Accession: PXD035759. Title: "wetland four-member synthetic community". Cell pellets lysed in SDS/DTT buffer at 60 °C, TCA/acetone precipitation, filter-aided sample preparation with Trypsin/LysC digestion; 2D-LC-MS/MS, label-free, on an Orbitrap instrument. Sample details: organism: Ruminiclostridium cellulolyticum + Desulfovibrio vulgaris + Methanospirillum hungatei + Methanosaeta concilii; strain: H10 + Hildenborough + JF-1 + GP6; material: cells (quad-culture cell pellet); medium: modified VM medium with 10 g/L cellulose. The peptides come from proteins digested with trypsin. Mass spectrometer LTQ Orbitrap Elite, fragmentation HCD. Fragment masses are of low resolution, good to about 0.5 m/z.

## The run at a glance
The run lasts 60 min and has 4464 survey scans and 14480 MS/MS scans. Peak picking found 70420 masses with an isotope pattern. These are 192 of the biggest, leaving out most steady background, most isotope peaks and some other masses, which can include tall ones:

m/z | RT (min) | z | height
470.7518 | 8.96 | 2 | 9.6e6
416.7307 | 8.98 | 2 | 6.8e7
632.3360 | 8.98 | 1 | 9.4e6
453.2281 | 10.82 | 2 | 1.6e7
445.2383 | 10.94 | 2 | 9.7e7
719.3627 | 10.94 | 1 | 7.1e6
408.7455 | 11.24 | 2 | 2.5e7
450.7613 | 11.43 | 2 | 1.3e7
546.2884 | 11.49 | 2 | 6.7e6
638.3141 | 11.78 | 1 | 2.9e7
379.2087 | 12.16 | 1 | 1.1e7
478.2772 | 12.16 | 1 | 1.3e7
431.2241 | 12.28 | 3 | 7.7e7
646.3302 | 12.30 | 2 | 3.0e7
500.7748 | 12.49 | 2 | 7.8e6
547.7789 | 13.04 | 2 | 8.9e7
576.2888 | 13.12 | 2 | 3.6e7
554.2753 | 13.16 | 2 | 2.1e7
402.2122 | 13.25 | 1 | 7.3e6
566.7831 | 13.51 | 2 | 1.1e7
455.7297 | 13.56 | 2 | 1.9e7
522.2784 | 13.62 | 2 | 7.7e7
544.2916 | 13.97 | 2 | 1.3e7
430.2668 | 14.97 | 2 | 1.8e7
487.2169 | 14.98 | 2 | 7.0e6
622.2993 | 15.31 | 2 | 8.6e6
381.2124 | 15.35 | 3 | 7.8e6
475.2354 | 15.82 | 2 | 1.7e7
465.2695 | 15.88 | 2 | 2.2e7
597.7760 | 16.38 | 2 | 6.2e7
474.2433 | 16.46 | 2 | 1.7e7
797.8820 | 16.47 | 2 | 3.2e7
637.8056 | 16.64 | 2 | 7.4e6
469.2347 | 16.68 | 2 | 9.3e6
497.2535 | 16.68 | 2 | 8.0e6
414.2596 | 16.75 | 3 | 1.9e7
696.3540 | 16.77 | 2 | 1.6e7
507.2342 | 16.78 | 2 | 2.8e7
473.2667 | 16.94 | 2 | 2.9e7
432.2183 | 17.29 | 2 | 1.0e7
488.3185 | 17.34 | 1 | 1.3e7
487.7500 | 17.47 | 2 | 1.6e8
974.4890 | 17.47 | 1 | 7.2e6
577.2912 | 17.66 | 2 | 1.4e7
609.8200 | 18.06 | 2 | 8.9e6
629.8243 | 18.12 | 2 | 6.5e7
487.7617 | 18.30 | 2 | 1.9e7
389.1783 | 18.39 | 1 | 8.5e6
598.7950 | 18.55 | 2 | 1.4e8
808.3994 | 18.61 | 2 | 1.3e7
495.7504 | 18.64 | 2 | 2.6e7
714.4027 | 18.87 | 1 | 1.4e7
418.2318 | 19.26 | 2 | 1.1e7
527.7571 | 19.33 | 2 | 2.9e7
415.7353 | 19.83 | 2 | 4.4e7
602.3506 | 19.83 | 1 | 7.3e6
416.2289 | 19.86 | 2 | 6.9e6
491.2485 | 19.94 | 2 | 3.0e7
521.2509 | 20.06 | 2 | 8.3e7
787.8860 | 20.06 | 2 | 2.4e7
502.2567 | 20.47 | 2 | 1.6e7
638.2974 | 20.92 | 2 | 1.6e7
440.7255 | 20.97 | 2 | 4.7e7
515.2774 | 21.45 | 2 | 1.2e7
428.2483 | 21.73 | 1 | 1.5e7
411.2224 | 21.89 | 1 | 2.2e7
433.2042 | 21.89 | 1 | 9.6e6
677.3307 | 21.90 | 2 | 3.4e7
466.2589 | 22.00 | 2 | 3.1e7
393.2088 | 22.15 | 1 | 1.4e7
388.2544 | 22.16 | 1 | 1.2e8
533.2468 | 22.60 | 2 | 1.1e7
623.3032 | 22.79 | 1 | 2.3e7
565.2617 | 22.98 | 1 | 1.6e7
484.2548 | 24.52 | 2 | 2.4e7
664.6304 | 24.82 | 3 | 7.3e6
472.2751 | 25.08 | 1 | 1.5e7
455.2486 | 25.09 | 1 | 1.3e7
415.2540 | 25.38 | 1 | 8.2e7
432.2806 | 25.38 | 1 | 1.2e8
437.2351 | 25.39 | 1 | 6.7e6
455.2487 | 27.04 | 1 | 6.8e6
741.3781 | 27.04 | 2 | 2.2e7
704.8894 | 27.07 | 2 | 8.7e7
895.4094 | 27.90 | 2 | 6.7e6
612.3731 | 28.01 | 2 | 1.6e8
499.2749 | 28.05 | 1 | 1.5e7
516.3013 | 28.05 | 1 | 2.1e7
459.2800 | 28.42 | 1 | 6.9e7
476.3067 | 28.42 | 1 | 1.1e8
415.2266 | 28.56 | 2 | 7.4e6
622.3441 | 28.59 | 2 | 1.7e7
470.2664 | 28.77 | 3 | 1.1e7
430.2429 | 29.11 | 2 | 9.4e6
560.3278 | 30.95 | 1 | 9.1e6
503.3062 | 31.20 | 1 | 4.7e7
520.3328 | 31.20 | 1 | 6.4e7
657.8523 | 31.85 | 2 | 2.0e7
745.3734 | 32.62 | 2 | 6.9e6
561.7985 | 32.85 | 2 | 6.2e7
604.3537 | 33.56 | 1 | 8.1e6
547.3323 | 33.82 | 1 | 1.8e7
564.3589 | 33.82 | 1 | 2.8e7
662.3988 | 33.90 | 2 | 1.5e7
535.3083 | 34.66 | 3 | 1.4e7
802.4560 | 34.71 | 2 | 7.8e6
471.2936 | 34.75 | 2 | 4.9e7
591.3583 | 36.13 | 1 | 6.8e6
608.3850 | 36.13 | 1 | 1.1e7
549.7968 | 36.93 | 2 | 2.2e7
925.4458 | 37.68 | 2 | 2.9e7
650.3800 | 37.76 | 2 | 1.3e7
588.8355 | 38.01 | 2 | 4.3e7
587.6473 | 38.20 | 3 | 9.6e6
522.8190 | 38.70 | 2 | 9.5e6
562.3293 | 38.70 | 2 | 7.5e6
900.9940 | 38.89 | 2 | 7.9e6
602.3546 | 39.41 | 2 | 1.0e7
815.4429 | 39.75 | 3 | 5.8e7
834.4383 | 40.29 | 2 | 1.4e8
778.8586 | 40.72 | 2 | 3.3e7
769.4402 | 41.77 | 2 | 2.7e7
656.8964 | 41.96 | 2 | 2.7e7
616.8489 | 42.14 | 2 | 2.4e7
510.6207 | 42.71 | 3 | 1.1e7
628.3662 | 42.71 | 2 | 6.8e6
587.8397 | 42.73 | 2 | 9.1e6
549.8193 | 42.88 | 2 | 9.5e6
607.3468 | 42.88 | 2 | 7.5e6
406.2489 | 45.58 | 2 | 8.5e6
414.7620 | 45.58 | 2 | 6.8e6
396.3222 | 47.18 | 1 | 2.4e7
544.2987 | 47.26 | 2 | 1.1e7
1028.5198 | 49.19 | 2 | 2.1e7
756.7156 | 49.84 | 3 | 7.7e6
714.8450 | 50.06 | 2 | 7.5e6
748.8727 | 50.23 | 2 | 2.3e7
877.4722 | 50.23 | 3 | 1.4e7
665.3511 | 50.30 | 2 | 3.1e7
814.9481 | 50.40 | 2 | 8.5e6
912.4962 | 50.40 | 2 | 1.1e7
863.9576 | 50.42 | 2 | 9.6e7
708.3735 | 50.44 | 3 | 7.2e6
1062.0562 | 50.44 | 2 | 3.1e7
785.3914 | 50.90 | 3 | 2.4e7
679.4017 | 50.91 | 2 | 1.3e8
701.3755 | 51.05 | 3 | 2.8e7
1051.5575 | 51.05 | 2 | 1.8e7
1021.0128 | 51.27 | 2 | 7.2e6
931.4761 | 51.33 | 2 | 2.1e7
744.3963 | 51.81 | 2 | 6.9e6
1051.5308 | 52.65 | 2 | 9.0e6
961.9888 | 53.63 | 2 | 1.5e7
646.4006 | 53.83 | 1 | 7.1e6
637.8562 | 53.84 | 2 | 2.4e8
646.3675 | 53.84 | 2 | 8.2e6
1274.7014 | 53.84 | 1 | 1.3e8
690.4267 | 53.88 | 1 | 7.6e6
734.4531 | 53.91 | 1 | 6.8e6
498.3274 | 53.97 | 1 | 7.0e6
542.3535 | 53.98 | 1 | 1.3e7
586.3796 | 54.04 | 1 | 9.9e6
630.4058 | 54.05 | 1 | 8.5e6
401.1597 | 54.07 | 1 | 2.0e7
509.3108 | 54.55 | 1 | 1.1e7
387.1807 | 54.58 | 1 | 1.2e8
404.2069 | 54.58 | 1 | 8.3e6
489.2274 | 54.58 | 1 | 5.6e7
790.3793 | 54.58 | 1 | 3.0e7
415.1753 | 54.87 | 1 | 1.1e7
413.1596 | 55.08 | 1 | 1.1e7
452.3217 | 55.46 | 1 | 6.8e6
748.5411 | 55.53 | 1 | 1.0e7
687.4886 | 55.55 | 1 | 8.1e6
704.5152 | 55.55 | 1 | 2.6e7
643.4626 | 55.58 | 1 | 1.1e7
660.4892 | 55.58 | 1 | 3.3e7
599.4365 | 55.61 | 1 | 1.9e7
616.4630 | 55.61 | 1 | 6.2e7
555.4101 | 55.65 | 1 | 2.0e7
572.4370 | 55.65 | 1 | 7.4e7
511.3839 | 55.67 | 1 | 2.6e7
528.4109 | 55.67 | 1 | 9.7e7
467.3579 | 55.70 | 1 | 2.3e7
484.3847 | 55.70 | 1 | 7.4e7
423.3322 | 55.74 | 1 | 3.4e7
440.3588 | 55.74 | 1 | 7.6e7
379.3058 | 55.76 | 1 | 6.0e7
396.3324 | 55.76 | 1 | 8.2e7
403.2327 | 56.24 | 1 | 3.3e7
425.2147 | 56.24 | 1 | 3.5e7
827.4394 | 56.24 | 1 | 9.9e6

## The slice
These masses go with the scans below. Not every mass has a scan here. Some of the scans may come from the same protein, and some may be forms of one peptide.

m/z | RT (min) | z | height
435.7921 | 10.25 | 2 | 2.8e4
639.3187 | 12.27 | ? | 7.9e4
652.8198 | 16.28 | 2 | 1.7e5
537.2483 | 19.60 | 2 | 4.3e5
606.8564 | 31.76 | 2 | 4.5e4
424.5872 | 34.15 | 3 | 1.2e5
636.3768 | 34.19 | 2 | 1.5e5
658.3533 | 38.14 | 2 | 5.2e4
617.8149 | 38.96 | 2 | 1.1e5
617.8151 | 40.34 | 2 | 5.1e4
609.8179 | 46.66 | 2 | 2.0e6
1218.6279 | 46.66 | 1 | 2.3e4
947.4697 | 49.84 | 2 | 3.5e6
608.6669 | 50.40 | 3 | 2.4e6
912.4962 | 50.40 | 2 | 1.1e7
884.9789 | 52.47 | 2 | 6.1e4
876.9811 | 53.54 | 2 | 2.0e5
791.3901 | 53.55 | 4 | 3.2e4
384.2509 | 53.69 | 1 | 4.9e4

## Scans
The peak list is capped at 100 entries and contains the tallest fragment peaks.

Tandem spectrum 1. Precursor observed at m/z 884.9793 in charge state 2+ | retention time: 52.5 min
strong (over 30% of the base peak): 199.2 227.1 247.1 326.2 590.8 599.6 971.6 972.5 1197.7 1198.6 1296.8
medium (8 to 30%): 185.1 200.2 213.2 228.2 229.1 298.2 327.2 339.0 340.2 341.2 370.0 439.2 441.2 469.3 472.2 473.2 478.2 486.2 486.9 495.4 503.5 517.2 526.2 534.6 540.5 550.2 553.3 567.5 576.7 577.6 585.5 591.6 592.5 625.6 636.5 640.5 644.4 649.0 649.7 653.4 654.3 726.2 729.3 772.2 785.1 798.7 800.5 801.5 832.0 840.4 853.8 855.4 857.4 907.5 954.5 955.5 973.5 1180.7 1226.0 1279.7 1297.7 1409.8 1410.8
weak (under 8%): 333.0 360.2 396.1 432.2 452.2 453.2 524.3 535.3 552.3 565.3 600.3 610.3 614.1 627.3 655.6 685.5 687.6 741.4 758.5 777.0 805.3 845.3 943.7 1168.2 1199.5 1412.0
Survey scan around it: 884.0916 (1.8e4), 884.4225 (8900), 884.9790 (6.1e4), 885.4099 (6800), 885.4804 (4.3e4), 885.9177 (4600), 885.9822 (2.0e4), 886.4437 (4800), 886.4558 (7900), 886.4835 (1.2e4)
Interpreted peaks: 247.1 (y2); 360.2 (y3); 441.2 (a5); 452.2 (b5-NH3); 469.3 (b5); 473.2 (y4); 653.4 (b7); 654.3 (b7 isotope); 800.5 (b8); 840.4 (b9-NH3); 857.4 (b9); 954.5 (b10-NH3); 971.6 (b10); 972.5 (b10 isotope); 1180.7 (b12-NH3); 1197.7 (b12); 1198.6 (b12 isotope); 1279.7 (b13-NH3); 1296.8 (b13); 1297.7 (b13 isotope); 1409.8 (b14); 1410.8 (y13-H2O); 1412.0 (y13-H2O isotope)
Suggested sequence: VGLAQALM(+15.99)GNPEVLILD
ID confidence: firm, 99%

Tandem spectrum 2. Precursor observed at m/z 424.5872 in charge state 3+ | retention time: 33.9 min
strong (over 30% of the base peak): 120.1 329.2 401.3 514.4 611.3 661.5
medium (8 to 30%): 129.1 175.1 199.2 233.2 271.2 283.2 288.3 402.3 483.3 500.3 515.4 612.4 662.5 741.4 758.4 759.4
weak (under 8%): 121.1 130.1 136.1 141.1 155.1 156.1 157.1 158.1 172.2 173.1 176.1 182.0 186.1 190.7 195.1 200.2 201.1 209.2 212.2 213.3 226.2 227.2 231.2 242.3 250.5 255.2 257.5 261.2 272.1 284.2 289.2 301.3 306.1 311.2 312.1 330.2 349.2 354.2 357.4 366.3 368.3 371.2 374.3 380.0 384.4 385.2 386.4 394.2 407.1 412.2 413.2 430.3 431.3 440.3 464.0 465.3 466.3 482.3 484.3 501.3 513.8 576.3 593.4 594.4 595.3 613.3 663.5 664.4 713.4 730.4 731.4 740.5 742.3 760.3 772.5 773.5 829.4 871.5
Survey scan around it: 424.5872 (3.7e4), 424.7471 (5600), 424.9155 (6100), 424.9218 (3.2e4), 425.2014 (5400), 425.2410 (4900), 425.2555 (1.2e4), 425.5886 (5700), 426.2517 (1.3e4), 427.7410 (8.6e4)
Interpreted peaks: 120.1 (Imm-F); 172.2 (a2); 175.1 (y1); 233.2 (b5-H2O²⁺); 271.2 (y2-NH3); 288.3 (y2); 311.2 (b3-H2O); 329.2 (b3); 401.3 (y3); 402.3 (y3 isotope); 465.3 (b5-H2O); 483.3 (b5); 484.3 (b5 isotope); 514.4 (y4); 515.4 (y4 isotope); 593.4 (b6-H2O); 611.3 (b6); 612.4 (b6 isotope); 661.5 (y5); 662.5 (y5 isotope); 740.5 (b7-H2O); 741.4 (b7-NH3); 742.3 (b7-NH3 isotope); 758.4 (b7); 759.4 (b7 isotope); 871.5 (b8)
Suggested sequence: KAEPGQFIILR
ID confidence: firm, 99%

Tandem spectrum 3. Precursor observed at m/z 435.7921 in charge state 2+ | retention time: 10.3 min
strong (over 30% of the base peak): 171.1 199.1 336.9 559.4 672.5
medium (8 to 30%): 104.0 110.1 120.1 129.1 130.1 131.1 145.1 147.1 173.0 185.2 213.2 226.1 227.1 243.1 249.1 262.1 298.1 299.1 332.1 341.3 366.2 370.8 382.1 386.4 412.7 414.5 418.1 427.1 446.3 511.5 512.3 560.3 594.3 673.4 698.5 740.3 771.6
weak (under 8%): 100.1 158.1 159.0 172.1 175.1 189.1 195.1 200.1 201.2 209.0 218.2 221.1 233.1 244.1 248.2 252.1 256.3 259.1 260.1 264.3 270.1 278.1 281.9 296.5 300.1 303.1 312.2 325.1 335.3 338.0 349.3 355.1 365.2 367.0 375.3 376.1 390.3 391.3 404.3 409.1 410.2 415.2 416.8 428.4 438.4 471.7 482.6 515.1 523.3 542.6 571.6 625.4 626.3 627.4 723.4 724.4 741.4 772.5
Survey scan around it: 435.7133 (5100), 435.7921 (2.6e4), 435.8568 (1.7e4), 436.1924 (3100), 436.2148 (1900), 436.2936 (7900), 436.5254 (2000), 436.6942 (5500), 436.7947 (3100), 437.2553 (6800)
Interpreted peaks: 129.1 (y1-H2O); 147.1 (y1); 171.1 (a2); 199.1 (b2); 312.2 (b3); 332.1 (y3); 336.9 (y6²⁺); 386.4 (y7²⁺); 446.3 (y4); 559.4 (y5); 560.3 (y5 isotope); 672.5 (y6); 673.4 (y6 isotope); 771.6 (y7); 772.5 (y7 isotope)
Suggested sequence: VVIINKGK
ID confidence: firm, 99%

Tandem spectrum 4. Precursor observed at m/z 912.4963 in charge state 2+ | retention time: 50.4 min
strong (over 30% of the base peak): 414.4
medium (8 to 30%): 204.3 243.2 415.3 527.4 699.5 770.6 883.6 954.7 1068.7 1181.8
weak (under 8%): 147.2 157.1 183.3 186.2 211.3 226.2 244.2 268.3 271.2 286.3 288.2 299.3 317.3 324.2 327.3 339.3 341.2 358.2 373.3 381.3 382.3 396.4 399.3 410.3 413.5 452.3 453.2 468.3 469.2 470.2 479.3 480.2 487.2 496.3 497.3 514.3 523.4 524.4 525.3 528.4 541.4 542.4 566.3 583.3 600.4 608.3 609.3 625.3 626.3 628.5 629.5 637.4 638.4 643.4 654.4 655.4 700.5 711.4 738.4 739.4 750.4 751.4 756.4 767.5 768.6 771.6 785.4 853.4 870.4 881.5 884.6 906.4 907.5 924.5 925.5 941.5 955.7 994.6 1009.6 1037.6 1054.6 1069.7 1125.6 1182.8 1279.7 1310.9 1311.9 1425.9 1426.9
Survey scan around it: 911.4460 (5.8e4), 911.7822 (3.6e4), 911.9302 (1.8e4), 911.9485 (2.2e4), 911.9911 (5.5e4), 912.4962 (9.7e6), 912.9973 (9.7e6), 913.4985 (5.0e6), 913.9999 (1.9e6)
Interpreted peaks: 147.2 (y1); 157.1 (b2); 186.2 (y2-H2O); 204.3 (y2); 243.2 (a3); 271.2 (b3); 317.3 (y3); 396.4 (y4-H2O); 399.3 (b4); 414.4 (y4); 415.3 (y4 isotope); 497.3 (b5-NH3); 514.3 (b5); 527.4 (y5); 528.4 (y5 isotope); 625.3 (b6-H2O); 626.3 (b6-NH3); 628.5 (y6); 629.5 (y6 isotope); 643.4 (b6); 699.5 (y7); 700.5 (y7 isotope); 739.4 (b7-NH3); 756.4 (b7); 770.6 (y8); 771.6 (y8 isotope); 853.4 (b8-NH3); 883.6 (y9); 884.6 (y9 isotope); 924.5 (b9-NH3); 925.5 (b9-NH3 isotope); 941.5 (b9); 954.7 (y10); 955.7 (y10 isotope); 1037.6 (b10-NH3); 1054.6 (b10); 1068.7 (y11); 1069.7 (y11 isotope); 1125.6 (b11); 1181.8 (y12); 1182.8 (y12 isotope); 1310.9 (y13); 1311.9 (y13 isotope); 1425.9 (y14); 1426.9 (y14 isotope)
Suggested sequence: GVNQDELNALAATIPLGK
ID confidence: firm, 99%

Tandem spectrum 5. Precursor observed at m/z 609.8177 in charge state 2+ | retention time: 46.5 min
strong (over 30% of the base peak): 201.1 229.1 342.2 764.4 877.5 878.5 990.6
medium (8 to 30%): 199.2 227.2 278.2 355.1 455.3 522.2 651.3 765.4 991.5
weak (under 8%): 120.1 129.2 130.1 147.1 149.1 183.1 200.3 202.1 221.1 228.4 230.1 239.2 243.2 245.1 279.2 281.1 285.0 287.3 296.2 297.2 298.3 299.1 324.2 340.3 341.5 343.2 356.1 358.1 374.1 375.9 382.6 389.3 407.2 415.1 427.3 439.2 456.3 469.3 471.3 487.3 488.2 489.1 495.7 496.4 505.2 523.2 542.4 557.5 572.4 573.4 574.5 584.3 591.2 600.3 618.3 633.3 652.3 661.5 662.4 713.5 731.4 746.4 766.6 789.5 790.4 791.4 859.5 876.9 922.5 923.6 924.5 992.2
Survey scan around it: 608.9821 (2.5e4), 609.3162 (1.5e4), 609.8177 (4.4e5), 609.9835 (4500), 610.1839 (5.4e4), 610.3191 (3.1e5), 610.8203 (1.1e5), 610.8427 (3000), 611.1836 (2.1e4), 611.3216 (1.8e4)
Interpreted peaks: 129.2 (y1-H2O); 147.1 (y1); 201.1 (a2); 229.1 (b2); 278.2 (y2); 342.2 (b3); 389.3 (y3-H2O); 407.2 (y3); 455.3 (b4); 456.3 (b4 isotope); 495.7 (y8²⁺); 522.2 (y4); 523.2 (y4 isotope); 633.3 (y5-H2O); 651.3 (y5); 652.3 (y5 isotope); 764.4 (y6); 765.4 (y6 isotope); 877.5 (y7); 878.5 (y7 isotope); 990.6 (y8); 991.5 (y8 isotope)
Suggested sequence: DLIILEDEMK
ID confidence: firm, 99%

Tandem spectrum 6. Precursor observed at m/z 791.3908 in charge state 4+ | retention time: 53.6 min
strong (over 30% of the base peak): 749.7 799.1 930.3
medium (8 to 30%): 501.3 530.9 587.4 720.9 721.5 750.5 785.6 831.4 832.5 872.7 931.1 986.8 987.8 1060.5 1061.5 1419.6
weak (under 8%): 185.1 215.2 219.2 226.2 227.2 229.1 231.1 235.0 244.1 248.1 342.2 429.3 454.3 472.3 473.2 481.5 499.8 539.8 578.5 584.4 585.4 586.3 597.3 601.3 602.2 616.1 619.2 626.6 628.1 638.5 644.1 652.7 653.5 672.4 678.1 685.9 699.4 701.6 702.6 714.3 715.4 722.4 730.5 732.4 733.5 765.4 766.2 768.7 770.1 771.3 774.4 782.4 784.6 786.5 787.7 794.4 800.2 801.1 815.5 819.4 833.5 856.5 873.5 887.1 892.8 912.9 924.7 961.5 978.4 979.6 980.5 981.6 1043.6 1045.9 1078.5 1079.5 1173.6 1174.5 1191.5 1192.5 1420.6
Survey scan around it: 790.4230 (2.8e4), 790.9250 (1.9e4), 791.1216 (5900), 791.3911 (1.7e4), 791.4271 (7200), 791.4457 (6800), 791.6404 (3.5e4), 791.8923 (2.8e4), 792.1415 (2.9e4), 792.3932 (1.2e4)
Interpreted peaks: 429.3 (b4); 530.9 (y9²⁺); 587.4 (y10²⁺); 720.9 (y13²⁺); 749.7 (y14²⁺); 765.4 (y6); 799.1 (y15²⁺); 819.4 (b7); 872.7 (y16²⁺); 930.3 (y17²⁺); 986.8 (y18²⁺); 1060.5 (y9); 1191.5 (b11); 1192.5 (b11 isotope); 1419.6 (b13); 1420.6 (b13 isotope)
Suggested sequence: ELADM(+15.99)NEGDSLLDFVGPLGIASHLEGYRK
ID confidence: firm, 99%

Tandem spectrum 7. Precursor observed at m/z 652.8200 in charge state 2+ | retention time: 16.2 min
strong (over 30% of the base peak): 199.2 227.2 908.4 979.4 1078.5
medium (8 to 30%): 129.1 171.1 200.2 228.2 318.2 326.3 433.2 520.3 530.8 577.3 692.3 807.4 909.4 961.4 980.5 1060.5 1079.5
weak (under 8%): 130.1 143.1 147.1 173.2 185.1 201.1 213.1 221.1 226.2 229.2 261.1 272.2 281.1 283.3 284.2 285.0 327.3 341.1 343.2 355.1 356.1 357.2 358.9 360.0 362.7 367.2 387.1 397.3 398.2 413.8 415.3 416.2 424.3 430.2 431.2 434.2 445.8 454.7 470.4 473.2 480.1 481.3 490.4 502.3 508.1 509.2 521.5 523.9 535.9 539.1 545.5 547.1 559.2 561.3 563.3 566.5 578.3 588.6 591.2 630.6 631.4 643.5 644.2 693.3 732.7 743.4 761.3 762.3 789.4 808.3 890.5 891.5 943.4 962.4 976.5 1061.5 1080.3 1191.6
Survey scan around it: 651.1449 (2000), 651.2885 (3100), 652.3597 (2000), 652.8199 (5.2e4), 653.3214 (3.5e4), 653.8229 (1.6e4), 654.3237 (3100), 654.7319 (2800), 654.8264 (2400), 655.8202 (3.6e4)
Interpreted peaks: 129.1 (y1-H2O); 147.1 (y1); 199.2 (a2); 227.2 (b2); 261.1 (y2); 318.2 (y3); 326.3 (b3); 397.3 (b4); 433.2 (y4); 434.2 (y4 isotope); 470.4 (a5); 502.3 (y5-H2O); 520.3 (y5); 521.5 (y5 isotope); 530.8 (y11-H2O²⁺); 577.3 (y6); 578.3 (y6 isotope); 692.3 (y7); 693.3 (y7 isotope); 789.4 (y8-H2O); 807.4 (y8); 808.3 (y8 isotope); 890.5 (y9-H2O); 891.5 (y9-H2O isotope); 908.4 (y9); 909.4 (y9 isotope); 961.4 (y10-H2O); 979.4 (y10); 980.5 (y10 isotope); 1060.5 (y11-H2O); 1078.5 (y11); 1079.5 (y11 isotope); 1191.6 (y12)
Suggested sequence: LIVATDDGSN(+0.98)GNK
ID confidence: firm, 99%

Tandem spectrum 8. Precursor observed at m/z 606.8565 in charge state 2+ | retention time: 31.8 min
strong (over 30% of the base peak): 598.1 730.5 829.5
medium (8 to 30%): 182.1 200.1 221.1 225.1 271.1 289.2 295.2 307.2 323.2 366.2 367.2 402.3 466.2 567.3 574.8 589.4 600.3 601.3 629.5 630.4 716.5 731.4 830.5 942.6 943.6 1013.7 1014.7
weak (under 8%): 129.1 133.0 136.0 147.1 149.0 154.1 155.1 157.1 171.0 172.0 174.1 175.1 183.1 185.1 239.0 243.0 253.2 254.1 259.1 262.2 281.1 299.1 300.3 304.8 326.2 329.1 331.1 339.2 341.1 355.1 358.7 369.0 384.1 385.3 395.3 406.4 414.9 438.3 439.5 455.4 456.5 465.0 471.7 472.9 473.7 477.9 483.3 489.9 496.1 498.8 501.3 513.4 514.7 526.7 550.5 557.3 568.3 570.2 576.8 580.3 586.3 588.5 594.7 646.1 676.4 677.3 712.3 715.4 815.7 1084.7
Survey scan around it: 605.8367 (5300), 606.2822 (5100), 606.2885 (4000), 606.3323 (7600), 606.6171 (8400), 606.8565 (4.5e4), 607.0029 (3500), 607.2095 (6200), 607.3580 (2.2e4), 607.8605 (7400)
Interpreted peaks: 157.1 (y1-H2O); 175.1 (y1); 182.1 (b2-H2O); 200.1 (b2); 253.2 (b3-H2O); 254.1 (b3-NH3); 271.1 (b3); 289.2 (y2); 366.2 (b4-H2O); 367.2 (b4-NH3); 402.3 (y3); 466.2 (b5-NH3); 501.3 (y4); 567.3 (b6-NH3); 568.3 (b6-NH3 isotope); 598.1 (precursor-H2O²⁺); 629.5 (y5); 730.5 (y6); 731.4 (y6 isotope); 829.5 (y7); 830.5 (y7 isotope); 942.6 (y8); 943.6 (y8 isotope); 1013.7 (y9); 1014.7 (y9 isotope); 1084.7 (y10)
Suggested sequence: QAALVTQVLNR
ID confidence: firm, 99%

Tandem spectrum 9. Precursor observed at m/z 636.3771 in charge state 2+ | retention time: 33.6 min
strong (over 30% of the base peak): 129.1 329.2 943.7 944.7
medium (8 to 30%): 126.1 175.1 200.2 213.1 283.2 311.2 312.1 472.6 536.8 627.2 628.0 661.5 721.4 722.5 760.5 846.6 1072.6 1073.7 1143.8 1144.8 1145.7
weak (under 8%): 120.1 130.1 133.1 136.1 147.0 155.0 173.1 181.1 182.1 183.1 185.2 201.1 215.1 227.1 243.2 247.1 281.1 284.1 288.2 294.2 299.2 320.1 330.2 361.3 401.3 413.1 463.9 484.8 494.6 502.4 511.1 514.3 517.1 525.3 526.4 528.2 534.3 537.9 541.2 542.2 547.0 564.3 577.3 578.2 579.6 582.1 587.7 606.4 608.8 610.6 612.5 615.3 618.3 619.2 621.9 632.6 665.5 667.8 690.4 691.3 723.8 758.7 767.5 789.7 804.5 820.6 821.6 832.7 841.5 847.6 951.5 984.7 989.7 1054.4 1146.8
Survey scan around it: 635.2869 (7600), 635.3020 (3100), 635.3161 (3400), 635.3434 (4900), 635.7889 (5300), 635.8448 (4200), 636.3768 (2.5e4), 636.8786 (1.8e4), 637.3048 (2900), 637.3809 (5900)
The same neutral mass as scan 2, at another charge and at about the same time. The peaks in common include that scan's b3, y1, y2, y3, y4 and y5.
Interpreted peaks: 120.1 (Imm-F); 175.1 (y1); 182.1 (b2-H2O); 200.2 (b2); 288.2 (y2); 311.2 (b3-H2O); 329.2 (b3); 401.3 (y3); 472.6 (y8²⁺); 514.3 (y4); 536.8 (y9²⁺); 627.2 (precursor-H2O²⁺); 661.5 (y5); 846.6 (y7); 847.6 (y7 isotope); 943.7 (y8); 944.7 (y8 isotope); 984.7 (b9); 1072.6 (y9); 1073.7 (y9 isotope); 1143.8 (y10); 1144.8 (y10 isotope)
Suggested sequence: KAEPGQFIILR
ID confidence: firm, 99%

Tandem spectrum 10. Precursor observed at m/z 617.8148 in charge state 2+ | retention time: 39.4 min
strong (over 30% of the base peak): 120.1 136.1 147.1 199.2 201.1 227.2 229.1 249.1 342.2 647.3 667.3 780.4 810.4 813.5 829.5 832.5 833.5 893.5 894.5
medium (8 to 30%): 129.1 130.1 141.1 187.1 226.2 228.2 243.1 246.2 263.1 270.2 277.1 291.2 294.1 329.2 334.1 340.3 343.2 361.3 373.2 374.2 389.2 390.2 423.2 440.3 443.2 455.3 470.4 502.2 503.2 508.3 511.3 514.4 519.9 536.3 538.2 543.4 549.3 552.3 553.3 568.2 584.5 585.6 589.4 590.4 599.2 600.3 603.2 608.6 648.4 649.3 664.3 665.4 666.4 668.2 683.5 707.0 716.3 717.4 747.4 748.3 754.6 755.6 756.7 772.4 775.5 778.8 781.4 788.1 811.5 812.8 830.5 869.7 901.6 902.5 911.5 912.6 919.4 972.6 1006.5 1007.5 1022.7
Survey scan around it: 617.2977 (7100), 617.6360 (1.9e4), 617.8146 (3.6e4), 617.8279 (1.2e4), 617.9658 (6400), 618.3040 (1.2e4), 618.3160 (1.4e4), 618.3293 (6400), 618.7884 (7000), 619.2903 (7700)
Compared with scan 5, the neutral mass is about 15.99 Da heavier. Shared peaks include scan 5's b2, b3, b4 and y1. Shifted by that mass: that scan's y2 to 294.1, y3 to 423.2, y4 to 538.2, y5 to 667.3, y6 to 780.4.
Interpreted peaks: 129.1 (y1-H2O); 147.1 (y1); 201.1 (a2); 229.1 (b2); 277.1 (y2-NH3); 294.1 (y2); 342.2 (b3); 423.2 (y3); 455.3 (b4); 538.2 (y4); 667.3 (y5); 668.2 (y5 isotope); 780.4 (y6); 781.4 (y6 isotope); 893.5 (y7); 894.5 (y7 isotope); 1006.5 (y8); 1007.5 (y8 isotope)
Suggested sequence: DLIILEDEM(+15.99)K
ID confidence: firm, 99%

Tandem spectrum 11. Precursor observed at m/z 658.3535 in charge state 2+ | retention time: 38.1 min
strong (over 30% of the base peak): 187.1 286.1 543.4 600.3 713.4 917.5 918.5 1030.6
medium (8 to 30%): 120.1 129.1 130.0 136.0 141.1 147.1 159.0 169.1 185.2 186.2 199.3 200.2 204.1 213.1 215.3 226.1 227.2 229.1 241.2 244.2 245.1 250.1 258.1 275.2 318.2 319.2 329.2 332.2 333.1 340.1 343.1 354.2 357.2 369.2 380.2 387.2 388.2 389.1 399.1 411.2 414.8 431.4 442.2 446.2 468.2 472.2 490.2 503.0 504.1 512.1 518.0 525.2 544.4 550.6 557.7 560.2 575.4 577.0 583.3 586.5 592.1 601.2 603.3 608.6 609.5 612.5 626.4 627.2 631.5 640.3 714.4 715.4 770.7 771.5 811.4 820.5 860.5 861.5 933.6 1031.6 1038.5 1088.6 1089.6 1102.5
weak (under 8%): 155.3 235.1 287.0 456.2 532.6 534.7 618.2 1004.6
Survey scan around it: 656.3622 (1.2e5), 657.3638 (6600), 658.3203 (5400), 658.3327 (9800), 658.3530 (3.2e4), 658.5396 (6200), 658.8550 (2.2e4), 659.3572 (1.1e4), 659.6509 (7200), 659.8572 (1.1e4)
Interpreted peaks: 120.1 (Imm-F); 147.1 (y1); 159.0 (a2); 169.1 (b2-H2O); 187.1 (b2); 204.1 (y2); 258.1 (a3 or y3-NH3); 275.2 (y3); 286.1 (b3); 332.2 (y4); 357.2 (y8²⁺); 399.1 (b4); 446.2 (y5); 456.2 (b5); 543.4 (y6); 544.4 (y6 isotope); 575.4 (a6); 583.3 (y7-NH3); 600.3 (y7); 601.2 (y7 isotope); 603.3 (b6); 713.4 (y8); 714.4 (y8 isotope); 860.5 (y9); 861.5 (y9 isotope); 917.5 (y10); 918.5 (y10 isotope); 1030.6 (y11); 1031.6 (y11 isotope)
Suggested sequence: GEVLGFLGPNGAGK
ID confidence: firm, 99%

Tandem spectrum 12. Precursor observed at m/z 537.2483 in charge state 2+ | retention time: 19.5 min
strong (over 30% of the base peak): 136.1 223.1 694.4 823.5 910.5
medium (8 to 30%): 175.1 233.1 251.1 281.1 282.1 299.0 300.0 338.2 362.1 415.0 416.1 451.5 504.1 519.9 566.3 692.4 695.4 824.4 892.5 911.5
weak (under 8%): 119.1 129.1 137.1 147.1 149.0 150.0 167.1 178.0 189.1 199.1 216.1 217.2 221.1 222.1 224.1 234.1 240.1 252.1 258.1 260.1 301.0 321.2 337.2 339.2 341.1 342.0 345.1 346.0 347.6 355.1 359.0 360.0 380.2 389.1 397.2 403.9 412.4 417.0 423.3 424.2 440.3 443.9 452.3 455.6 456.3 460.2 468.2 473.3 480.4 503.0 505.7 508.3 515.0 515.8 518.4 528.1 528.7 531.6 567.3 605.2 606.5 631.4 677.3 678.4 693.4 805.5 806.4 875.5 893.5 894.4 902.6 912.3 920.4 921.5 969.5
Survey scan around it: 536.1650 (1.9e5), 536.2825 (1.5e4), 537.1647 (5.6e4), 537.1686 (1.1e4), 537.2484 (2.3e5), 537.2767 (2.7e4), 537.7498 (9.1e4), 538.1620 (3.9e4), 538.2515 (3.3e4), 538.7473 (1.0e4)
Interpreted peaks: 175.1 (y1); 223.1 (a2); 233.1 (b2-H2O); 251.1 (b2); 321.2 (y2-NH3); 338.2 (y2); 362.1 (b3-H2O); 380.2 (b3); 451.5 (y3); 452.3 (y3 isotope); 508.3 (b4); 566.3 (y4); 567.3 (y4 isotope); 605.2 (b5-H2O); 677.3 (y5-NH3); 678.4 (y5-NH3 isotope); 694.4 (y5); 695.4 (y5 isotope); 805.5 (y6-H2O); 823.5 (y6); 824.4 (y6 isotope); 892.5 (y7-H2O); 910.5 (y7); 911.5 (y7 isotope)
Suggested sequence: YSEQDIYR
ID confidence: firm, 99%

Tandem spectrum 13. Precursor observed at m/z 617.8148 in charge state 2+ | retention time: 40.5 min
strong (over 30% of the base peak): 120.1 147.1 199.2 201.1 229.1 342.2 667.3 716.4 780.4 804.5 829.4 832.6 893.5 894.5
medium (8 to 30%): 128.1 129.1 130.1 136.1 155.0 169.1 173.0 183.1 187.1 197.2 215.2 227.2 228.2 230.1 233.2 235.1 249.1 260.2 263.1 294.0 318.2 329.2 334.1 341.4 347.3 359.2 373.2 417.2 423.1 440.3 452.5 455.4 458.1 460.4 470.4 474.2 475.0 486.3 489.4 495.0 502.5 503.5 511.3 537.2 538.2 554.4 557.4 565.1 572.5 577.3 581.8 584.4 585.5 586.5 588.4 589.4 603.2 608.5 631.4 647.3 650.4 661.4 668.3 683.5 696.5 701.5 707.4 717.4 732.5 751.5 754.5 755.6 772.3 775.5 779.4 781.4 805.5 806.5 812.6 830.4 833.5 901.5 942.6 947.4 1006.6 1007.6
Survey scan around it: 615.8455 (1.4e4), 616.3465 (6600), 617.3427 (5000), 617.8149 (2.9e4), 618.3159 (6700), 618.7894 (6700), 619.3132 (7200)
Same precursor as scan 10. Recurring here: scan 10's b3, b4, y1, y4, y5, y6, y7 and y8.
Interpreted peaks: 147.1 (y1); 201.1 (a2); 229.1 (b2); 342.2 (b3); 455.4 (b4); 538.2 (y4); 667.3 (y5); 668.3 (y5 isotope); 780.4 (y6); 781.4 (y6 isotope); 893.5 (y7); 894.5 (y7 isotope); 1006.6 (y8); 1007.6 (y8 isotope)
Suggested sequence: DLIILEDEM(+15.99)K
ID confidence: firm, 99%

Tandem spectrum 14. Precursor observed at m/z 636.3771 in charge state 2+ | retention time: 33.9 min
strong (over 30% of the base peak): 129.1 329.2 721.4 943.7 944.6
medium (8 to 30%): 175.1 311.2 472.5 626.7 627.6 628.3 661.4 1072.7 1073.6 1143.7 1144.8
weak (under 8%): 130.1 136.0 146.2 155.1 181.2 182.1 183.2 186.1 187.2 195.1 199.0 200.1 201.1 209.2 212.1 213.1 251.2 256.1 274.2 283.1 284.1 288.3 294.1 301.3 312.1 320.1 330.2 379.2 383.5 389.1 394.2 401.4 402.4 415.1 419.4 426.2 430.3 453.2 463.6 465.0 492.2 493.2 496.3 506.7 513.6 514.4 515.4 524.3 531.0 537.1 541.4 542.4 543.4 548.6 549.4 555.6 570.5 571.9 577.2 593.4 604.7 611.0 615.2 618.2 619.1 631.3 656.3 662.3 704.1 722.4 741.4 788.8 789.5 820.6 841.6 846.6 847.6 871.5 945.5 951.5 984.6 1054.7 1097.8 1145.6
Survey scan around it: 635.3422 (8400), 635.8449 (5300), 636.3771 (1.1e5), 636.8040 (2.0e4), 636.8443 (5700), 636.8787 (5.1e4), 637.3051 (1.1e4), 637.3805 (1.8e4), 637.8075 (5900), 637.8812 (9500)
The same precursor as scan 9 and at about the same time. Recurring here: that scan's y3, y4, y5, y7, y8, y8²⁺, y9 and y10.
Interpreted peaks: 175.1 (y1); 182.1 (b2-H2O); 183.2 (b2-NH3); 200.1 (b2); 288.3 (y2); 301.3 (a3); 311.2 (b3-H2O); 329.2 (b3); 401.4 (y3); 426.2 (b4); 472.5 (y8²⁺); 514.4 (y4); 593.4 (b6-H2O); 627.6 (precursor-H2O²⁺); 628.3 (precursor-NH3²⁺); 661.4 (y5); 662.3 (y5 isotope); 741.4 (b7-NH3); 789.5 (y6); 846.6 (y7); 847.6 (y7 isotope); 871.5 (b8); 943.7 (y8); 944.6 (y8 isotope); 984.6 (b9); 1054.7 (y9-H2O); 1072.7 (y9); 1073.6 (y9 isotope); 1143.7 (y10); 1144.8 (y10 isotope)
Suggested sequence: KAEPGQFIILR
ID confidence: firm, 99%

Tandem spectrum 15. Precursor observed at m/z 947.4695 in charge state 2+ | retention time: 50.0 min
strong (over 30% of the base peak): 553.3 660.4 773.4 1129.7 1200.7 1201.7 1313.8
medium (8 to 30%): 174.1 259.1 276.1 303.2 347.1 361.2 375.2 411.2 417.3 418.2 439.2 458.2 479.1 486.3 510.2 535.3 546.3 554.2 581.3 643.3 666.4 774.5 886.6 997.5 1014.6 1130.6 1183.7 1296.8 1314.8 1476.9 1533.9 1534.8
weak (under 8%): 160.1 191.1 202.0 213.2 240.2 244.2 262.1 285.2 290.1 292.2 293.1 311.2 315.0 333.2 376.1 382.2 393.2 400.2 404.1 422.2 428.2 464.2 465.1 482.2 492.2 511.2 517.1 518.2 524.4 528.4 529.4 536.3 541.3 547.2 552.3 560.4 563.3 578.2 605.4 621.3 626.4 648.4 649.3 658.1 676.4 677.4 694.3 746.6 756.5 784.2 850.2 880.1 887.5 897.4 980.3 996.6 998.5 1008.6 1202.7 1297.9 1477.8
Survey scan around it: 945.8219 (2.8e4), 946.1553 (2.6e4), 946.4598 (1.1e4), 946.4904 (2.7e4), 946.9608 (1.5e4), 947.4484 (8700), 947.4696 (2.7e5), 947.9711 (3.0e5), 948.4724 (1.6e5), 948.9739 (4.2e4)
Interpreted peaks: -
Suggested sequence: unknown

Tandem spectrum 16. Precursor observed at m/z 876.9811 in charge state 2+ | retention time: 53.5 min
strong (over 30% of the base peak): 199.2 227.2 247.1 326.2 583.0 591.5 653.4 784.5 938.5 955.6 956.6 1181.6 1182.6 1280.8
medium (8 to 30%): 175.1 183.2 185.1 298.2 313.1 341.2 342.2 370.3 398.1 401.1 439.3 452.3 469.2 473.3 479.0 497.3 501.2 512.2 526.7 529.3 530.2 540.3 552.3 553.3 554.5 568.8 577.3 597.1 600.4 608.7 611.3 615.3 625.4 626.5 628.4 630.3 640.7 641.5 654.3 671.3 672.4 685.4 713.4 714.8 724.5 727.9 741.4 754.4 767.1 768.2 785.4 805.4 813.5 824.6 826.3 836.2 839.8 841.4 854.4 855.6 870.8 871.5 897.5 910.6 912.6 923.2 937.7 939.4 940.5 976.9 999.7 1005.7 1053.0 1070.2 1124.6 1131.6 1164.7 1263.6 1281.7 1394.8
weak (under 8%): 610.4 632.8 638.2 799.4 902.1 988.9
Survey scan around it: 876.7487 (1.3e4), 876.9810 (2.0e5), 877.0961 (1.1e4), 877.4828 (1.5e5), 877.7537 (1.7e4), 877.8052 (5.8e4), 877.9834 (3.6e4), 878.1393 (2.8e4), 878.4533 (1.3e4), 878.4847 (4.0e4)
Relative to scan 1, this peptide measures about 16.00 Da lighter. Shared peaks include that scan's b5, b7, y2 and y4. Moved by the same mass: that scan's b8 to 784.5, b9 to 841.4, b10 to 955.6, b12 to 1181.6, b13 to 1280.8.
Interpreted peaks: 247.1 (y2); 341.2 (b4); 452.3 (b5-NH3); 469.2 (b5); 473.3 (y4); 512.2 (a6); 540.3 (b6); 625.4 (a7); 653.4 (b7); 654.3 (b7 isotope); 784.5 (b8); 785.4 (b8 isotope); 841.4 (b9); 912.6 (y8); 938.5 (b10-NH3); 939.4 (b10-NH3 isotope); 955.6 (b10); 956.6 (b10 isotope); 1181.6 (b12); 1182.6 (b12 isotope); 1263.6 (b13-NH3); 1280.8 (b13); 1281.7 (b13 isotope); 1394.8 (y13-H2O)
Suggested sequence: VGLAQALMGNPEVLILD
ID confidence: firm, 99%

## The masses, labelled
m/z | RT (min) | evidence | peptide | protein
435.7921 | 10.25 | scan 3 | VVIINKGK | ABC transporter related (B8I5A2)
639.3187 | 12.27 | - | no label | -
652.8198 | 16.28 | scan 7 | LIVATDDGSN(+0.98)GNK | Oxidoreductase FAD/NAD(P)-binding domain protein (B8I6A9)
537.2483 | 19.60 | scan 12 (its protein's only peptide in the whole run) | YSEQDIYR | rsmH (rests on one peptide)
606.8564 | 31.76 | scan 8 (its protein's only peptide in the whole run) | QAALVTQVLNR | Uncharacterized protein (B8I659) (rests on one peptide)
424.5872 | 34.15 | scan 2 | KAEPGQFIILR | Oxidoreductase FAD/NAD(P)-binding domain protein (B8I6A9)
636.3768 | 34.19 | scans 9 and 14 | KAEPGQFIILR | Oxidoreductase FAD/NAD(P)-binding domain protein (B8I6A9)
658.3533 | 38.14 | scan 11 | GEVLGFLGPNGAGK | ABC transporter related (B8I5A2)
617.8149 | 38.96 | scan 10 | DLIILEDEM(+15.99)K | Oxidoreductase FAD/NAD(P)-binding domain protein (B8I6A9)
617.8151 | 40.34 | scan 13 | DLIILEDEM(+15.99)K | Oxidoreductase FAD/NAD(P)-binding domain protein (B8I6A9)
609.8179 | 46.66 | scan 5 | DLIILEDEMK | Oxidoreductase FAD/NAD(P)-binding domain protein (B8I6A9)
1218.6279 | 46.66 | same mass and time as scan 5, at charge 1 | DLIILEDEMK | Oxidoreductase FAD/NAD(P)-binding domain protein (B8I6A9)
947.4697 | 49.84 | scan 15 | no label | -
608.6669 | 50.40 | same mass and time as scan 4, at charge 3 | GVNQDELNALAATIPLGK | Short-chain dehydrogenase/reductase SDR (B8I8P9)
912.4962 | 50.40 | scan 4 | GVNQDELNALAATIPLGK | Short-chain dehydrogenase/reductase SDR (B8I8P9)
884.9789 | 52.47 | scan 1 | VGLAQALM(+15.99)GNPEVLILD | ABC transporter related (B8I5A2)
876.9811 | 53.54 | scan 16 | VGLAQALMGNPEVLILD | ABC transporter related (B8I5A2)
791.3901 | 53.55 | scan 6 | ELADM(+15.99)NEGDSLLDFVGPLGIASHLEGYRK | Oxidoreductase FAD/NAD(P)-binding domain protein (B8I6A9)
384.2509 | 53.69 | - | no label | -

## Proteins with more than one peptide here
- Scans 1, 3, 11 and 16: 3 peptides of ABC transporter related (Ccel_0295, B8I5A2). These scans cover residues 27-40, 141-157 and 201-208 of its 315 residues.
- Scans 2, 5, 6, 7, 9, 10, 13 and 14: 4 peptides of Oxidoreductase FAD/NAD(P)-binding domain protein (Ccel_2546, B8I6A9). These scans cover residues 27-37, 72-100, 137-146 and 152-164 of its 281 residues.